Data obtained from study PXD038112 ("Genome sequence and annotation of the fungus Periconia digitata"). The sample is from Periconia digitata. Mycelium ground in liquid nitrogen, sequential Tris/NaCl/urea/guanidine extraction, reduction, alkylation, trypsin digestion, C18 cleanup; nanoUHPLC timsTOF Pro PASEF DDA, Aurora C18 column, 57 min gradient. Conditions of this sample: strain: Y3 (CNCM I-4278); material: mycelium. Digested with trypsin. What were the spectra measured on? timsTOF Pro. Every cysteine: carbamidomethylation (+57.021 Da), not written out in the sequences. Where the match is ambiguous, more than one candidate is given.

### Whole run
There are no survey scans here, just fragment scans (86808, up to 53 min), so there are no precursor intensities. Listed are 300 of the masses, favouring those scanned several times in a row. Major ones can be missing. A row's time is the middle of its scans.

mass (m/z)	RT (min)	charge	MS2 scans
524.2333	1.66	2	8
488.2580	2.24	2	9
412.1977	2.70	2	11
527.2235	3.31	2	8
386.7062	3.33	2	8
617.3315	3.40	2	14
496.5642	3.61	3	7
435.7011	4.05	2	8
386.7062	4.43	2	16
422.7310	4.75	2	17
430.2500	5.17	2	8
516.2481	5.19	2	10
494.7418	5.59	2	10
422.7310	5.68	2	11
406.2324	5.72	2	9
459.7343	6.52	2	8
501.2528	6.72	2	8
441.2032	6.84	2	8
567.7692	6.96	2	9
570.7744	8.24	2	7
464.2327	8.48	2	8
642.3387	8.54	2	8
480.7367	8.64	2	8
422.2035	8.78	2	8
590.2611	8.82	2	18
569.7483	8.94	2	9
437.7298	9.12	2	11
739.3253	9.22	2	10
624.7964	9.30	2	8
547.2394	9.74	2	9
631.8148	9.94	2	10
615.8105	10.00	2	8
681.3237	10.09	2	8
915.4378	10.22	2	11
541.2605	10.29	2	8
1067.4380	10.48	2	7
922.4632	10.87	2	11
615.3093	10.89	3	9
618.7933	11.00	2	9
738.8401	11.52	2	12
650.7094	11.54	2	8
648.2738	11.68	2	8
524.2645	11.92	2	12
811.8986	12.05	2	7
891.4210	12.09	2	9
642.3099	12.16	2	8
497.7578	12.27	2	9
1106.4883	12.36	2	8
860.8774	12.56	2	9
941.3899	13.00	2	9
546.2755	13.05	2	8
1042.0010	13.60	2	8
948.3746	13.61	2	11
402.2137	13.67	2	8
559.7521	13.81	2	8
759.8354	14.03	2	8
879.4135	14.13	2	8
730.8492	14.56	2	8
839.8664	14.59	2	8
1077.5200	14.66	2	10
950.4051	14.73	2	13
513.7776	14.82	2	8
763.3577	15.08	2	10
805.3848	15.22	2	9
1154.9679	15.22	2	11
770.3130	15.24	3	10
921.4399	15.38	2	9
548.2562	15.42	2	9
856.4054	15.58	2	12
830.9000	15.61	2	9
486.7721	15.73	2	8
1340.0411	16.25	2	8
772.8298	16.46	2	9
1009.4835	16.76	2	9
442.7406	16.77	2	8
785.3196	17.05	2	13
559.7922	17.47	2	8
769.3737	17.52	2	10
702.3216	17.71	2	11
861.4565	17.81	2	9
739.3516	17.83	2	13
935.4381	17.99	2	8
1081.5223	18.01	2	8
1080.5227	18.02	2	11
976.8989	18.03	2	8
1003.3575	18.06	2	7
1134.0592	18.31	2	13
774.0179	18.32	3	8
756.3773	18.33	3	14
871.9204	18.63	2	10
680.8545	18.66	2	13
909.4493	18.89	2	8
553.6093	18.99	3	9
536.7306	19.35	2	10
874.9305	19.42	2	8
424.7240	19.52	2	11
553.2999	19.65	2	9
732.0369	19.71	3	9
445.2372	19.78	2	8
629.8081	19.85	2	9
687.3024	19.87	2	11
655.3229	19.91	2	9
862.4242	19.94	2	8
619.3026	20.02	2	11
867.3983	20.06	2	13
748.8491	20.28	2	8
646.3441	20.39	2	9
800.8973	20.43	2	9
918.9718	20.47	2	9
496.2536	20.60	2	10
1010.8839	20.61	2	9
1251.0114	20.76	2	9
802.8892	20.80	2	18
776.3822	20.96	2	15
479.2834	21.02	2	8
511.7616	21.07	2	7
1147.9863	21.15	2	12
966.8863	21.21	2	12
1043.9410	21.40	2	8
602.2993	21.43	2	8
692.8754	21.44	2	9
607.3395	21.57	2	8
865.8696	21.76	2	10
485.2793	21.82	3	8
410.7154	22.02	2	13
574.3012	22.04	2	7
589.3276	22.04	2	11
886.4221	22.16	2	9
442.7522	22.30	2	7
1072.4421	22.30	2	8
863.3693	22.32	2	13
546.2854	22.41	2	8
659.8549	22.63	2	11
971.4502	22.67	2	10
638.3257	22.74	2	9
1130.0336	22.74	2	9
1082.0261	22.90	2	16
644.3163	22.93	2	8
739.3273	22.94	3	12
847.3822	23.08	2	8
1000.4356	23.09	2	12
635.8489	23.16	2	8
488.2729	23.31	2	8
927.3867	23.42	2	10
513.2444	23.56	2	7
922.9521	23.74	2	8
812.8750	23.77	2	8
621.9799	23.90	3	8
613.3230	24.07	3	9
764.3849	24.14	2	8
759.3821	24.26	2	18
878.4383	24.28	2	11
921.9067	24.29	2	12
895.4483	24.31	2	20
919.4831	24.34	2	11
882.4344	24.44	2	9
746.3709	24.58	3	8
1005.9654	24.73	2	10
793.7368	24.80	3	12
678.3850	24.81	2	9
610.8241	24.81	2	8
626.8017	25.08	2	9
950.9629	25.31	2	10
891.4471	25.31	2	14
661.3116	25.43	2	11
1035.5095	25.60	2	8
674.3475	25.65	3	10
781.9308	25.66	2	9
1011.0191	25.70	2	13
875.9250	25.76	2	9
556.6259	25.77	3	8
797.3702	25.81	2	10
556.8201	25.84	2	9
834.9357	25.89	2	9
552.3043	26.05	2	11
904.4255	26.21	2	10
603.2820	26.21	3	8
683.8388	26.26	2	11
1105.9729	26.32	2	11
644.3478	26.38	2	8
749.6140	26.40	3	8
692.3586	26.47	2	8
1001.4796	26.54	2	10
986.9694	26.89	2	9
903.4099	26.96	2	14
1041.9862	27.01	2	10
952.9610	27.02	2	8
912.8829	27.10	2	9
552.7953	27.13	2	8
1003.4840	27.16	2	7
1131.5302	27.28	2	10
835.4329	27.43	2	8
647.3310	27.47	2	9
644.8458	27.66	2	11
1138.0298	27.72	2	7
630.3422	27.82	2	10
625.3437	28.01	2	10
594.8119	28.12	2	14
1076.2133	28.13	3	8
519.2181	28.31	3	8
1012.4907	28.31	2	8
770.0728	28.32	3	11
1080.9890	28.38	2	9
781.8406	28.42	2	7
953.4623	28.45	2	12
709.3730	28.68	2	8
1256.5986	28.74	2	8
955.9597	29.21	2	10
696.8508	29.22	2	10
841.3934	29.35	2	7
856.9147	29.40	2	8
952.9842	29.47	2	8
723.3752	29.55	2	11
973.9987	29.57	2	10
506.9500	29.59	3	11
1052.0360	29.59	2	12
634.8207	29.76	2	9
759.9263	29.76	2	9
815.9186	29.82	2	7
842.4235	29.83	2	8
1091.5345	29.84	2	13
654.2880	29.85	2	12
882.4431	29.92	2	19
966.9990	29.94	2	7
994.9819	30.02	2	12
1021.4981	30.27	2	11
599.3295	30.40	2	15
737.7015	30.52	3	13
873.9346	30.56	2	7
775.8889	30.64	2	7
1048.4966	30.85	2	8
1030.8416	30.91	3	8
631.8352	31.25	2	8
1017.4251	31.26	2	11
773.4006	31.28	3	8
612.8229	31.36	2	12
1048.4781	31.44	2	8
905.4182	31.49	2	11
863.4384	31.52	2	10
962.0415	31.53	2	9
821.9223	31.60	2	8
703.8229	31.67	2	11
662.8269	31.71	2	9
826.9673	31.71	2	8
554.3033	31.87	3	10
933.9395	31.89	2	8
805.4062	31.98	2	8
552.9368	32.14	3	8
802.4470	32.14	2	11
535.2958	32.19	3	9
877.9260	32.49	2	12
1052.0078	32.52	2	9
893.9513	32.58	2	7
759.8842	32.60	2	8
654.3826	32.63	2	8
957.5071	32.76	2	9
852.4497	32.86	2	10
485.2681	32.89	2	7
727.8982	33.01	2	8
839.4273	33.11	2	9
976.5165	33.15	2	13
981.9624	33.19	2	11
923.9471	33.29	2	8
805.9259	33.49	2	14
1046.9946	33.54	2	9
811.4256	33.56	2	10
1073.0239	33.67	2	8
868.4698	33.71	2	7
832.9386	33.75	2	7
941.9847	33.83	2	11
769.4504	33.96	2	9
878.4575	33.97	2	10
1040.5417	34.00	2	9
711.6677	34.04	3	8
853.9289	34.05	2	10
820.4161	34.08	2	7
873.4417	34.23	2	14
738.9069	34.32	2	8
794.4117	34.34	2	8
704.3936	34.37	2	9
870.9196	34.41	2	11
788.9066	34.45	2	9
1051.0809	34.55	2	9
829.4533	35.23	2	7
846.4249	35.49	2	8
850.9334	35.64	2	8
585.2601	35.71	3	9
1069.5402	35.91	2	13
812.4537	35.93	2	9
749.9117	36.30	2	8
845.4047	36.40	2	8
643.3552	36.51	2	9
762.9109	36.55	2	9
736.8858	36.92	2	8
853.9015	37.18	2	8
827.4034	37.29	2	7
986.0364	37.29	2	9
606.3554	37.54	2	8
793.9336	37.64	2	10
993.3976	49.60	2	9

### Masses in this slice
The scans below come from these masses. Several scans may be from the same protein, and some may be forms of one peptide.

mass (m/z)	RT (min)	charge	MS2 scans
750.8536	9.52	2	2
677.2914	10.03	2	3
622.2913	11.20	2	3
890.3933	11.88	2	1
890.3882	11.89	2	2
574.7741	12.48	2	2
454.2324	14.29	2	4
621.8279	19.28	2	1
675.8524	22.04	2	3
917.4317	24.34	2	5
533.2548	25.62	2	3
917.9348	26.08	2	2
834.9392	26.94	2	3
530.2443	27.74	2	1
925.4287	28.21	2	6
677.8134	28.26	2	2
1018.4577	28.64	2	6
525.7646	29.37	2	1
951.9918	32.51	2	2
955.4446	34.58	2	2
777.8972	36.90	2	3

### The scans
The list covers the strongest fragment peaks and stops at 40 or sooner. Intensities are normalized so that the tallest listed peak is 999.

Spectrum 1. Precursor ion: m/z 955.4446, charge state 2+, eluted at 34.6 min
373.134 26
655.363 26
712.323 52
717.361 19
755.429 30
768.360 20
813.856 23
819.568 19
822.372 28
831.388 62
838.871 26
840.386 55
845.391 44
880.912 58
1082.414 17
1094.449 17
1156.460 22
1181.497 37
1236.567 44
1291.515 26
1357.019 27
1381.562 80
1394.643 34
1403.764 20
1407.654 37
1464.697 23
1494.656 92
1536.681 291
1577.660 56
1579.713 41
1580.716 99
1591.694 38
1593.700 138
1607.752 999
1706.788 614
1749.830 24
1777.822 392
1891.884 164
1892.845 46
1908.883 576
Proposed peptide: LLEGLEVHDDDWNAVAN
Estimated confidence: 75%
Other possibilities: none of these (confidence 25%)
Annotated peaks: 655.363 b6, 845.391 b15-NH3++, 880.912 b16-NH3++, 1156.460 y10, 1236.567 b11, 1536.681 b13, 1706.788 b15, 1749.830 a16, 1777.822 b16

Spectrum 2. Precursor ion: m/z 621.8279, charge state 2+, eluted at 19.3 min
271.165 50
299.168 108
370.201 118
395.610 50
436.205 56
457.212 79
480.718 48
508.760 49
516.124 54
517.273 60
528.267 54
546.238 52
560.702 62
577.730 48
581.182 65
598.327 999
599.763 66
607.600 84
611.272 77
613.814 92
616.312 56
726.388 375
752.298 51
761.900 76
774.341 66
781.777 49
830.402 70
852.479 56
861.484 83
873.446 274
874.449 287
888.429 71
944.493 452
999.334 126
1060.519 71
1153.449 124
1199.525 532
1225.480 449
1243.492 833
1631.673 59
Proposed peptide: GLQAFQPAPASR
Estimated confidence: 90%
Other possibilities: nothing close
Annotated peaks: 299.168 b3, 370.201 b4, 517.273 b5, 528.267 y10-NH3++, 598.327 y6, 726.388 y7, 873.446 y8, 874.449 y8 isotope, 944.493 y9

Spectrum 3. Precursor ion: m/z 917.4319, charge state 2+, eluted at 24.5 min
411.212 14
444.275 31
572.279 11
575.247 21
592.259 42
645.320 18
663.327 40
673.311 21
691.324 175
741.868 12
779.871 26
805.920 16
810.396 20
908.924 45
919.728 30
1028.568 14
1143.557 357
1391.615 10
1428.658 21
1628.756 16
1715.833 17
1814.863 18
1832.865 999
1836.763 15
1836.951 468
Proposed peptide: YLEADVPQSDNGTPSIK
Estimated confidence: 60%
Other possibilities: none of these (confidence 40%)
Annotated peaks: 444.275 y4, 572.279 y11++, 592.259 b5, 663.327 a6, 673.311 b6-H2O, 691.324 b6, 908.924 p-NH3++, 1143.557 y11, 1428.658 y14

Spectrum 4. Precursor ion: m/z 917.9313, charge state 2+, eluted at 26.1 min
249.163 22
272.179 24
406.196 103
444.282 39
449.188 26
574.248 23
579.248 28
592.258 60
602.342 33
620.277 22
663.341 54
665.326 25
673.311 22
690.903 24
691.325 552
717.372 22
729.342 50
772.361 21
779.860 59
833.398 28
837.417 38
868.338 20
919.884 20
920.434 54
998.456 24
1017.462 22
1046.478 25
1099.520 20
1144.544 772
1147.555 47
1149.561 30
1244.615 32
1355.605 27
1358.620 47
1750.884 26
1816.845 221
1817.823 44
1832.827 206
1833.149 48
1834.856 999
Proposed peptide: YLEADVPQSDN[+0.9840]GTPSIK
Estimated confidence: 98%
Other possibilities: nothing close
Annotated peaks: 249.163 a2, 406.196 b3, 444.282 y4, 574.248 b5-H2O, 592.258 b5, 602.342 y6, 673.311 b6-H2O, 691.325 b6, 717.372 y7, 779.860 y15++, 1144.544 y11, 1358.620 y13, 1834.856 p

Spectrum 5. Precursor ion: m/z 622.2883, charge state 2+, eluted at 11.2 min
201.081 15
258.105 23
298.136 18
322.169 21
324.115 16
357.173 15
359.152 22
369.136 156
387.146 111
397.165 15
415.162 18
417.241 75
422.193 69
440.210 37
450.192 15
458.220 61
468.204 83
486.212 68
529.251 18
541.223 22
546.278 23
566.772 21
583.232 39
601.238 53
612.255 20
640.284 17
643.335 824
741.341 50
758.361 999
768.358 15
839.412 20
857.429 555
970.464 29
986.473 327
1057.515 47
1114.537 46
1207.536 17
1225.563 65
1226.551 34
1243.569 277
Proposed peptide: EGAEVDPEAQAK
Estimated confidence: 99%
Other possibilities: nothing close
Annotated peaks: 258.105 b3, 298.136 int(PEA), 322.169 y6++, 357.173 int(GAEV), 359.152 a4, 369.136 b4-H2O, 387.146 b4, 417.241 y4, 458.220 a5, 468.204 b5-H2O, 486.212 b5, 529.251 y10++, 546.278 y5, 583.232 b6-H2O, 601.238 b6, 643.335 y6, 741.341 y7-NH3, 758.361 y7, 839.412 y8-H2O, 857.429 y8, 986.473 y9, 1057.515 y10, 1114.537 y11, 1243.569 p

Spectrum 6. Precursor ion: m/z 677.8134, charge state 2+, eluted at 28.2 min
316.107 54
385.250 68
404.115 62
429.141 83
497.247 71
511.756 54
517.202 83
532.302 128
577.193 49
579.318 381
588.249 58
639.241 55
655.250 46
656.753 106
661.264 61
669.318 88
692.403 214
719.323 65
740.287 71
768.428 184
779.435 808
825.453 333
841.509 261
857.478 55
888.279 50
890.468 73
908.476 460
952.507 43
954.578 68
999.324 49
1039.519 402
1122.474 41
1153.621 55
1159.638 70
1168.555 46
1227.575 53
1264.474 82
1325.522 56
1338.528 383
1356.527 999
Proposed peptide: EGEMESLYQIR
Estimated confidence: 99%
Other possibilities: nothing close
Annotated peaks: 429.141 b4-H2O, 579.318 y4, 692.403 y5, 779.435 y6, 890.468 y7-H2O, 908.476 y7, 1039.519 y8, 1168.555 y9

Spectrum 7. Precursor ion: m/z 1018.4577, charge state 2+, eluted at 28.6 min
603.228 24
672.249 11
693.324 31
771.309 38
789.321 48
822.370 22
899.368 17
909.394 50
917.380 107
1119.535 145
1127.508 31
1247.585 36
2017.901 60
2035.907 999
Proposed peptide: ADSVDDSVQPISEGAEGFGR
Estimated confidence: 90%
Other possibilities: nothing close
Annotated peaks: 603.228 b6, 672.249 b7-H2O, 693.324 y7, 771.309 b8-H2O, 789.321 b8, 822.370 y8, 899.368 b9-H2O, 909.394 y9, 917.380 b9, 1119.535 y11, 1127.508 b11, 1247.585 y12, 2035.907 p

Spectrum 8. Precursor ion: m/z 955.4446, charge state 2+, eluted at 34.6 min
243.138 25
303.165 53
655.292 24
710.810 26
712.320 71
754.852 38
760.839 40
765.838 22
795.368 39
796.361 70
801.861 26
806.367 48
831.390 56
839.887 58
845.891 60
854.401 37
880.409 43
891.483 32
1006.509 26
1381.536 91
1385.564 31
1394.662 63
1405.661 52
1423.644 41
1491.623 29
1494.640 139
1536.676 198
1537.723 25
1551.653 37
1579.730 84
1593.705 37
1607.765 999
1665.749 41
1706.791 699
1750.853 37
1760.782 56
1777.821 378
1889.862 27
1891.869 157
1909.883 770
Proposed peptide: unknown

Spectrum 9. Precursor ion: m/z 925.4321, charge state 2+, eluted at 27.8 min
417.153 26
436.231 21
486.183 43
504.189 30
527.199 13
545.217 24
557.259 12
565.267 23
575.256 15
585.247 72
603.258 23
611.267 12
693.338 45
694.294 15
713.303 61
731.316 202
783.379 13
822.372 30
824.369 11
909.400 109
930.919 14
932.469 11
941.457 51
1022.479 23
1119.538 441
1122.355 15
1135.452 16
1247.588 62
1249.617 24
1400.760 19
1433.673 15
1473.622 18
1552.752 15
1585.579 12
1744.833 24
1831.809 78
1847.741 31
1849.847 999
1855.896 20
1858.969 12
Compared with scan 7, this peptide measures about 186.05 Da lighter. Shared peaks include scan 7's y7, y8, y9, y11 and y12. Moved by the same mass: scan 7's b8 to 603.258 (b6 here), b9 to 731.316 (b7 here), b11 to 941.457 (b9 here).
Proposed peptide: SVDDSVQPISEGAEGFGR
Estimated confidence: 99%
Other possibilities: nothing close
Annotated peaks: 417.153 b4, 436.231 y4, 486.183 b5-H2O, 504.189 b5, 565.267 y5, 585.247 b6-H2O, 603.258 b6, 693.338 y7, 713.303 b7-H2O, 731.316 b7, 822.372 y8, 909.400 y9, 941.457 b9, 1022.479 y10, 1119.538 y11, 1247.588 y12, 1433.673 y14, 1744.833 y17-H2O, 1849.847 p

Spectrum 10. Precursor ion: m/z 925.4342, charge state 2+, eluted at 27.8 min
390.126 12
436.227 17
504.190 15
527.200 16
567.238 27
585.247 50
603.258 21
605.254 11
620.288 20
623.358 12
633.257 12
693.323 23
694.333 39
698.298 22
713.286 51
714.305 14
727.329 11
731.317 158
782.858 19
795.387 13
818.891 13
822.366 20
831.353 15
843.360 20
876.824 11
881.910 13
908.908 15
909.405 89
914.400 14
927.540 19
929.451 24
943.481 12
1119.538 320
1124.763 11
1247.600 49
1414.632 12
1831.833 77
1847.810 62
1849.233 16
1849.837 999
Same precursor as scan 9 and at about the same time. Recurring here: that scan's b6, b7, y4, y7, y8, y9, y11 and y12.
Proposed peptide: SVDDSVQPISEGAEGFGR
Estimated confidence: 90%
Other possibilities: nothing close
Annotated peaks: 436.227 y4, 504.190 b5, 585.247 b6-H2O, 603.258 b6, 693.323 y7, 731.317 b7, 822.366 y8, 881.910 y17++, 909.405 y9, 1119.538 y11, 1247.600 y12, 1414.632 b14, 1849.837 p

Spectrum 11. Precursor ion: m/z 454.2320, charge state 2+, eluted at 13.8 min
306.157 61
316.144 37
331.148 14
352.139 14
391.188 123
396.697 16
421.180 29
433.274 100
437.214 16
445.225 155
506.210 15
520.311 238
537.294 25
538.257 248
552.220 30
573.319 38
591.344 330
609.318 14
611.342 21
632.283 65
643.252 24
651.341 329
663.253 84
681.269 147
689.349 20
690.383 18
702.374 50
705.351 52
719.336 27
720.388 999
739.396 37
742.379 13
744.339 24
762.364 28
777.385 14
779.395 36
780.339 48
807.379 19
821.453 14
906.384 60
Proposed peptide: QQLFTDR
Estimated confidence: 70%
Other possibilities: none of these (confidence 30%)
Annotated peaks: 391.188 y3, 445.225 p-H2O++, 538.257 y4, 651.341 y5, 762.364 y6-NH3, 779.395 y6

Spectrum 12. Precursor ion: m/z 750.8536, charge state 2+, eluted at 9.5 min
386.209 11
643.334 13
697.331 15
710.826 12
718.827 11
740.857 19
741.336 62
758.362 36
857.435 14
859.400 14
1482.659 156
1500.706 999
Compared with scan 5, this peptide measures about 257.13 Da heavier. Recurring here: that scan's y6, y7 and y8.
Proposed peptide: EKEGAEVDPEAQAK
Estimated confidence: 60%
Other possibilities: none of these (confidence 40%)
Annotated peaks: 643.334 y6, 741.336 y7-NH3, 758.362 y7, 857.435 y8

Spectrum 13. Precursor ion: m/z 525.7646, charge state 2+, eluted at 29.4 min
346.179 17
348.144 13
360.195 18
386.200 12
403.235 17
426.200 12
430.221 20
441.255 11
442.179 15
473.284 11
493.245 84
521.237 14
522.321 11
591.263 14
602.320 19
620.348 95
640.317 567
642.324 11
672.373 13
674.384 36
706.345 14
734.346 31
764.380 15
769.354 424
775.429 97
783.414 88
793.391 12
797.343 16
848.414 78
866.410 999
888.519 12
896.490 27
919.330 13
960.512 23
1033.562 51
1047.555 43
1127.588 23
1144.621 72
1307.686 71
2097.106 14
Proposed peptide: ALPEFFNGR
Estimated confidence: 99%
Other possibilities: nothing close
Annotated peaks: 346.179 y3, 493.245 y4, 521.237 int(PEFF), 640.317 y5, 769.354 y6, 866.410 y7

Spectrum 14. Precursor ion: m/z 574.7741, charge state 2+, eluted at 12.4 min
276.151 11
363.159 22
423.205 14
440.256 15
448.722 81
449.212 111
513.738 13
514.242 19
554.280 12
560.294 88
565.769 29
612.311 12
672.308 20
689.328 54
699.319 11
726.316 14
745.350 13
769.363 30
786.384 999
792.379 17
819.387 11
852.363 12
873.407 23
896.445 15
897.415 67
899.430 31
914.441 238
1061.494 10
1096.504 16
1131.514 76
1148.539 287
Proposed peptide: SFQPEHFTR
Estimated confidence: 99%
Other possibilities: nothing close
Annotated peaks: 448.722 y7-H2O++, 449.212 y7-NH3++, 560.294 y4, 565.769 p-H2O++, 672.308 y5-NH3, 689.328 y5, 726.316 b6, 769.363 y6-NH3, 786.384 y6, 897.415 y7-NH3, 914.441 y7, 1148.539 p

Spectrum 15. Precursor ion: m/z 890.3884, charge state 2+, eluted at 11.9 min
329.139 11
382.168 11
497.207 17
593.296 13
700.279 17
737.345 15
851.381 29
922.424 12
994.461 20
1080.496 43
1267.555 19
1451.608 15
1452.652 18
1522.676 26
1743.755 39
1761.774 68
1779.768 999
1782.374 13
Proposed peptide: EGAAANGESAANGSVSMEK
Estimated confidence: 90%
Other possibilities: nothing close
Annotated peaks: 329.139 b4, 382.168 b5-H2O, 497.207 b6-NH3, 593.296 y5, 700.279 b8, 737.345 y7, 851.381 y8, 922.424 y9, 1080.496 y11, 1451.608 y15, 1522.676 y16, 1779.768 p

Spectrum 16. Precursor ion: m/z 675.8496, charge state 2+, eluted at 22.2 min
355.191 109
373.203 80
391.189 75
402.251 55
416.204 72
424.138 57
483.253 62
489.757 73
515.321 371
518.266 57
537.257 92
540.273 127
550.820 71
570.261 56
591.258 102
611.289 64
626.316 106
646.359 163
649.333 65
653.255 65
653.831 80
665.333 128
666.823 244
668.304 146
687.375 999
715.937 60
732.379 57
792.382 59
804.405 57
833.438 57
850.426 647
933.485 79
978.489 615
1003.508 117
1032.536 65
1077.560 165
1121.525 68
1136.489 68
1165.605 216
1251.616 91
Proposed peptide: VSSVQYGDLGVAR
Estimated confidence: 99%
Other possibilities: nothing close
Annotated peaks: 355.191 b4-H2O, 373.203 b4, 402.251 y4, 483.253 b5-H2O, 489.757 y9++, 515.321 y5, 626.316 y12++, 687.375 y7, 850.426 y8, 978.489 y9, 1077.560 y10, 1251.616 y12

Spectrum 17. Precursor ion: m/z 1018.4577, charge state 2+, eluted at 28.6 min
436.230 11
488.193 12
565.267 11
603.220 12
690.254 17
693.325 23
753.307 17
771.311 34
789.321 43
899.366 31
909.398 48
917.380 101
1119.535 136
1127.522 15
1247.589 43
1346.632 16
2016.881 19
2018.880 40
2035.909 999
The same precursor as scan 7 and at about the same time. Shared peaks include scan 7's b6, b8, b9, b11, y7, y9, y11 and y12.
Proposed peptide: ADSVDDSVQPISEGAEGFGR
Estimated confidence: 90%
Other possibilities: nothing close
Annotated peaks: 436.230 y4, 488.193 b5, 565.267 y5, 603.220 b6, 690.254 b7, 693.325 y7, 771.311 b8-H2O, 789.321 b8, 899.366 b9-H2O, 909.398 y9, 917.380 b9, 1119.535 y11, 1127.522 b11, 1247.589 y12, 2035.909 p

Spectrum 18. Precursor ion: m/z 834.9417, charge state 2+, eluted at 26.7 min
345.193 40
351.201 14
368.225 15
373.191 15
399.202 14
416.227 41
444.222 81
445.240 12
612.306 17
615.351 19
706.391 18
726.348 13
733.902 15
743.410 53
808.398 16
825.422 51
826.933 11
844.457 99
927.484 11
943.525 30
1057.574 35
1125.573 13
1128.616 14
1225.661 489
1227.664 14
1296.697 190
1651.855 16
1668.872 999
Proposed peptide: MAGLAPANVTGAAVAAQR
Estimated confidence: 99%
Other possibilities: nothing close
Annotated peaks: 345.193 a4, 373.191 b4, 416.227 a5, 444.222 b5, 445.240 y4, 612.306 b7, 615.351 y6, 726.348 b8, 733.902 y16++, 743.410 y8, 808.398 b9-NH3, 825.422 b9, 844.457 y9, 943.525 y10, 1057.574 y11, 1125.573 b13, 1128.616 y12, 1225.661 y13, 1296.697 y14, 1668.872 p

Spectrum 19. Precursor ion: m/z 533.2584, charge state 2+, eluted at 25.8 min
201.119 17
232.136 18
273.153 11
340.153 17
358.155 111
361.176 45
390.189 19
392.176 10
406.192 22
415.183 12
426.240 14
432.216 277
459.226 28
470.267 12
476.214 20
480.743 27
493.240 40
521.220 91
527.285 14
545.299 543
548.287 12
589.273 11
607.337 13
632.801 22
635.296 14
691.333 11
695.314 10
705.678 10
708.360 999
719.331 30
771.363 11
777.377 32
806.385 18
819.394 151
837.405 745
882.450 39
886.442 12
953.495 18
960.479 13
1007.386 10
Proposed peptide: DLEYLAEGR
Estimated confidence: 99%
Other possibilities: nothing close
Annotated peaks: 201.119 a2, 232.136 y2, 273.153 y5++, 358.155 b3, 361.176 y3, 406.192 int(LEY), 432.216 y4, 521.220 b4, 527.285 y5-H2O, 545.299 y5, 691.333 y6-NH3, 708.360 y6, 819.394 y7-H2O, 837.405 y7

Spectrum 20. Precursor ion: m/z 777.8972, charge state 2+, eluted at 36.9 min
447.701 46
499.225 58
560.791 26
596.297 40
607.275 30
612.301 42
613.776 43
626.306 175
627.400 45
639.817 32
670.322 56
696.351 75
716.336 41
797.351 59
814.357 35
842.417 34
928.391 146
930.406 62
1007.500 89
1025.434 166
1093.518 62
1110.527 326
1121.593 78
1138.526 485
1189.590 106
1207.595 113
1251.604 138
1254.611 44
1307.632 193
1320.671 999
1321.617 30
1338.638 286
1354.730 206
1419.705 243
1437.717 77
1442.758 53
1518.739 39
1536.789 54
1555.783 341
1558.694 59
Proposed peptide: MPIYHGDNPILSVV
Estimated confidence: 99%
Other possibilities: nothing close
Annotated peaks: 626.306 b11++, 627.400 y6, 814.357 b7, 928.391 b8, 1025.434 b9, 1110.527 a10, 1138.526 b10, 1251.604 b11, 1321.617 b12-NH3, 1338.638 b12, 1419.705 b13-H2O, 1437.717 b13

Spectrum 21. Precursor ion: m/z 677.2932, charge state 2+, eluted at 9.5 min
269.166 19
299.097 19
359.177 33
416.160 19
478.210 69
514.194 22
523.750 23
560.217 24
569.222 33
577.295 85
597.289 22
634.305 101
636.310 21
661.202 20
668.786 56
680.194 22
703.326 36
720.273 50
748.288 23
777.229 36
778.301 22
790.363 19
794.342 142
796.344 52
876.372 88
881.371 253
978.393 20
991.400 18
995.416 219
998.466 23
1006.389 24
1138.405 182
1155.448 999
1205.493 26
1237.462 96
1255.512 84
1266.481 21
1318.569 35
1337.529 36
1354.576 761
Proposed peptide: VVCNSCGVDTSR
Estimated confidence: 99%
Other possibilities: nothing close
Annotated peaks: 359.177 b3, 569.222 y10-H2O++, 577.295 y5, 634.305 y6, 668.786 p-NH3++, 720.273 b6, 794.342 y7, 876.372 b8, 881.371 y8, 978.393 y9-NH3, 991.400 b9, 995.416 y9, 1138.405 y10-NH3, 1155.448 y10

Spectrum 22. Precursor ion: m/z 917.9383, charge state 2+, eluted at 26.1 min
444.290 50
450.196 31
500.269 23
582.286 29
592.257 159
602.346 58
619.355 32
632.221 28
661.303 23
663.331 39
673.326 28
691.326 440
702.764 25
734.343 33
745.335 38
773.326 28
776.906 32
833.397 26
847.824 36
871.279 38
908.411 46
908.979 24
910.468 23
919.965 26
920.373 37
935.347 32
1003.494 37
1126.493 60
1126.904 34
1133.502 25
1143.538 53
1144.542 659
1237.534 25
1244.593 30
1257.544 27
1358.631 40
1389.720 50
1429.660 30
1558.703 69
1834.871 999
Same precursor as scan 4 and at about the same time. Shared peaks include scan 4's b5, b6, y6, y11 and y13.
Proposed peptide: YLEADVPQSDN[+0.9840]GTPSIK
Estimated confidence: 85%
Other possibilities: none of these (confidence 15%)
Annotated peaks: 592.257 b5, 602.346 y6, 663.331 a6, 691.326 b6, 1144.542 y11, 1358.631 y13, 1429.660 y14, 1558.703 y15

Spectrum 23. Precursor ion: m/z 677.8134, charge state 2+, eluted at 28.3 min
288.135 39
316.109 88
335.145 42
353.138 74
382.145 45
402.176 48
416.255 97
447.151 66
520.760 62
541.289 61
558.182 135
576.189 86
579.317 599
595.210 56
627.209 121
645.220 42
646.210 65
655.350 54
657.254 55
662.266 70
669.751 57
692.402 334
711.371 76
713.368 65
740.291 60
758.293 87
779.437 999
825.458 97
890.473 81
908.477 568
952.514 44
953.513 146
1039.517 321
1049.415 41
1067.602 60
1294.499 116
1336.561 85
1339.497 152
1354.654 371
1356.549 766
Same precursor as scan 6 and at about the same time. Shared peaks include that scan's y4, y5, y6, y7 and y8.
Proposed peptide: EGEMESLYQIR
Estimated confidence: 99%
Other possibilities: nothing close
Annotated peaks: 316.109 b3, 416.255 y3, 447.151 b4, 558.182 b5-H2O, 576.189 b5, 579.317 y4, 645.220 b6-H2O, 692.402 y5, 758.293 b7-H2O, 779.437 y6, 890.473 y7-H2O, 908.477 y7, 1039.517 y8, 1049.415 b9-H2O

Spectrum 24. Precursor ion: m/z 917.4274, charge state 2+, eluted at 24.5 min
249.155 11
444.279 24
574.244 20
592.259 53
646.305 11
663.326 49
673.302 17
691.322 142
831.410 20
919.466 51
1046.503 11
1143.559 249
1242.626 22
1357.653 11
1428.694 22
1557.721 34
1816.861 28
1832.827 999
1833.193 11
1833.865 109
Relative to scan 4, the neutral mass is about 1.01 Da lighter. The peaks in common include that scan's b5, b6 and y4. Shifted by that mass: that scan's y11 to 1143.559.
Proposed peptide: YLEADVPQSDNGTPSIK
Estimated confidence: 90%
Other possibilities: nothing close
Annotated peaks: 249.155 a2, 444.279 y4, 574.244 b5-H2O, 592.259 b5, 691.322 b6, 831.410 y8, 1046.503 y10, 1143.559 y11, 1242.626 y12, 1357.653 y13, 1428.694 y14, 1557.721 y15, 1833.865 p

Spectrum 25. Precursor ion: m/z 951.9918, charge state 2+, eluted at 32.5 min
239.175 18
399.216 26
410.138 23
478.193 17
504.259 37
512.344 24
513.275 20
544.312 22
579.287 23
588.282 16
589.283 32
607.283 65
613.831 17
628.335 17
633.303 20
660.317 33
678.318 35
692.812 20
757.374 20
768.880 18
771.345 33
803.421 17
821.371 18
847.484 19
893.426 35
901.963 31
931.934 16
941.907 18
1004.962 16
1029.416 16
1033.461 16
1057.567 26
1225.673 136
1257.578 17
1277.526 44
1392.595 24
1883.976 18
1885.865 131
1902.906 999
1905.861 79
Relative to scan 18, this peptide measures about 234.10 Da heavier. Shared peaks include scan 18's y11. Shifted by that mass: scan 18's b4 to 607.283 (b6 here), b5 to 678.318 (b7 here).
Proposed peptide: SFMAGLAPANVTGAAVAAQR
Estimated confidence: 60%
Other possibilities: none of these (confidence 40%)
Annotated peaks: 544.312 y5, 579.287 a6, 607.283 b6, 660.317 b7-H2O, 678.318 b7, 1057.567 y11

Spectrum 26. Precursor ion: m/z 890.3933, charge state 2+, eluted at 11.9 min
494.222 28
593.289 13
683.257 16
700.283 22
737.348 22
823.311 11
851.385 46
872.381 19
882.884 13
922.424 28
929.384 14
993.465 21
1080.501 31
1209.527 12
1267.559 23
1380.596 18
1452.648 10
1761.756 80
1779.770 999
Same precursor as scan 15 and at about the same time. Recurring here: scan 15's b8, y5, y7, y8, y9 and y11.
Proposed peptide: EGAAANGESAANGSVSMEK
Estimated confidence: 99%
Other possibilities: nothing close
Annotated peaks: 494.222 y4, 593.289 y5, 683.257 b8-NH3, 700.283 b8, 737.348 y7, 851.385 y8, 922.424 y9, 929.384 b11, 993.465 y10, 1080.501 y11, 1209.527 y12, 1380.596 y14, 1779.770 p

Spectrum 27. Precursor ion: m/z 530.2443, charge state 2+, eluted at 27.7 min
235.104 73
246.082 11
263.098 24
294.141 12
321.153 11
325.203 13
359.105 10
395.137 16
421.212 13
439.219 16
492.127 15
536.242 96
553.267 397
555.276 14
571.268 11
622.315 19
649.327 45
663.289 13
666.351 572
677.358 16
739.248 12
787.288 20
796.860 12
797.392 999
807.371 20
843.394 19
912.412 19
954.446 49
Proposed peptide: DFMINTYR
Estimated confidence: 90%
Other possibilities: nothing close
Annotated peaks: 235.104 a2, 263.098 b2, 321.153 y2-NH3, 421.212 y3-H2O, 536.242 y4-NH3, 553.267 y4, 649.327 y5-NH3, 666.351 y5, 797.392 y6

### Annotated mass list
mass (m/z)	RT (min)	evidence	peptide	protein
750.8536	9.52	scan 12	EKEGAEVDPEAQAK (uncertain)	SWIRM-domain-containing protein (A0A9W4XJQ0), if the peptide is right
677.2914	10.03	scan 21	VVCNSCGVDTSR	SWIRM-domain-containing protein (A0A9W4XJQ0)
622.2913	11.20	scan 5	EGAEVDPEAQAK	SWIRM-domain-containing protein (A0A9W4XJQ0)
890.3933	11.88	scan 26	EGAAANGESAANGSVSMEK	SWIRM-domain-containing protein (A0A9W4XJQ0)
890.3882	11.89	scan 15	EGAAANGESAANGSVSMEK	SWIRM-domain-containing protein (A0A9W4XJQ0)
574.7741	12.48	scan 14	SFQPEHFTR	SWIRM-domain-containing protein (A0A9W4XJQ0)
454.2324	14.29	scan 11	QQLFTDR (uncertain)	SWIRM-domain-containing protein (A0A9W4XJQ0), if the peptide is right
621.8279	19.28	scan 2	GLQAFQPAPASR	SWIRM-domain-containing protein (A0A9W4XJQ0)
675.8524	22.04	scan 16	VSSVQYGDLGVAR	Uncharacterized protein (A0A9W4UJ00)
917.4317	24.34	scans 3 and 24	YLEADVPQSDNGTPSIK	SWIRM-domain-containing protein (A0A9W4XJQ0)
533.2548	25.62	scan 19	DLEYLAEGR	SWIRM-domain-containing protein (A0A9W4XJQ0)
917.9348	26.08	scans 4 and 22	YLEADVPQSDN[+0.9840]GTPSIK	SWIRM-domain-containing protein (A0A9W4XJQ0)
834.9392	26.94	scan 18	MAGLAPANVTGAAVAAQR	SWIRM-domain-containing protein (A0A9W4XJQ0)
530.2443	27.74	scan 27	DFMINTYR	SWIRM-domain-containing protein (A0A9W4XJQ0)
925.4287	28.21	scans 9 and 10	SVDDSVQPISEGAEGFGR	SWIRM-domain-containing protein (A0A9W4XJQ0)
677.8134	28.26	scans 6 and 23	EGEMESLYQIR	Uncharacterized protein (A0A9W4UJ00)
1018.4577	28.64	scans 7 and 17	ADSVDDSVQPISEGAEGFGR	SWIRM-domain-containing protein (A0A9W4XJQ0)
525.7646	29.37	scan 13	ALPEFFNGR	SWIRM-domain-containing protein (A0A9W4XJQ0)
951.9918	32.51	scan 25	SFMAGLAPANVTGAAVAAQR (uncertain)	SWIRM-domain-containing protein (A0A9W4XJQ0), if the peptide is right
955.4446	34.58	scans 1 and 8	LLEGLEVHDDDWNAVAN (uncertain)	SWIRM-domain-containing protein (A0A9W4XJQ0), if the peptide is right
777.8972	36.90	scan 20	MPIYHGDNPILSVV	SWIRM-domain-containing protein (A0A9W4XJQ0)

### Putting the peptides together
- Scans 2, 4, 5, 7, 9, 10, 13, 14, 15, 17, 18, 19, 20, 21, 22, 24, 26 and 27: 13 peptides of SWIRM-domain-containing protein (PDIGIT_LOCUS7167, A0A9W4XJQ0). These scans cover residues 95-106, 145-153, 167-174, 240-251, 297-315, 327-338, 375-383, 446-462, 466-488, 491-508 and 709-728 of its 731 residues. Scans 1, 3, 11, 12 and 25 may belong here too.
- Scans 6, 16 and 23: 2 peptides of Uncharacterized protein (PDIGIT_LOCUS9956, A0A9W4UJ00). These scans cover residues 176-186 and 247-259 of its 454 residues.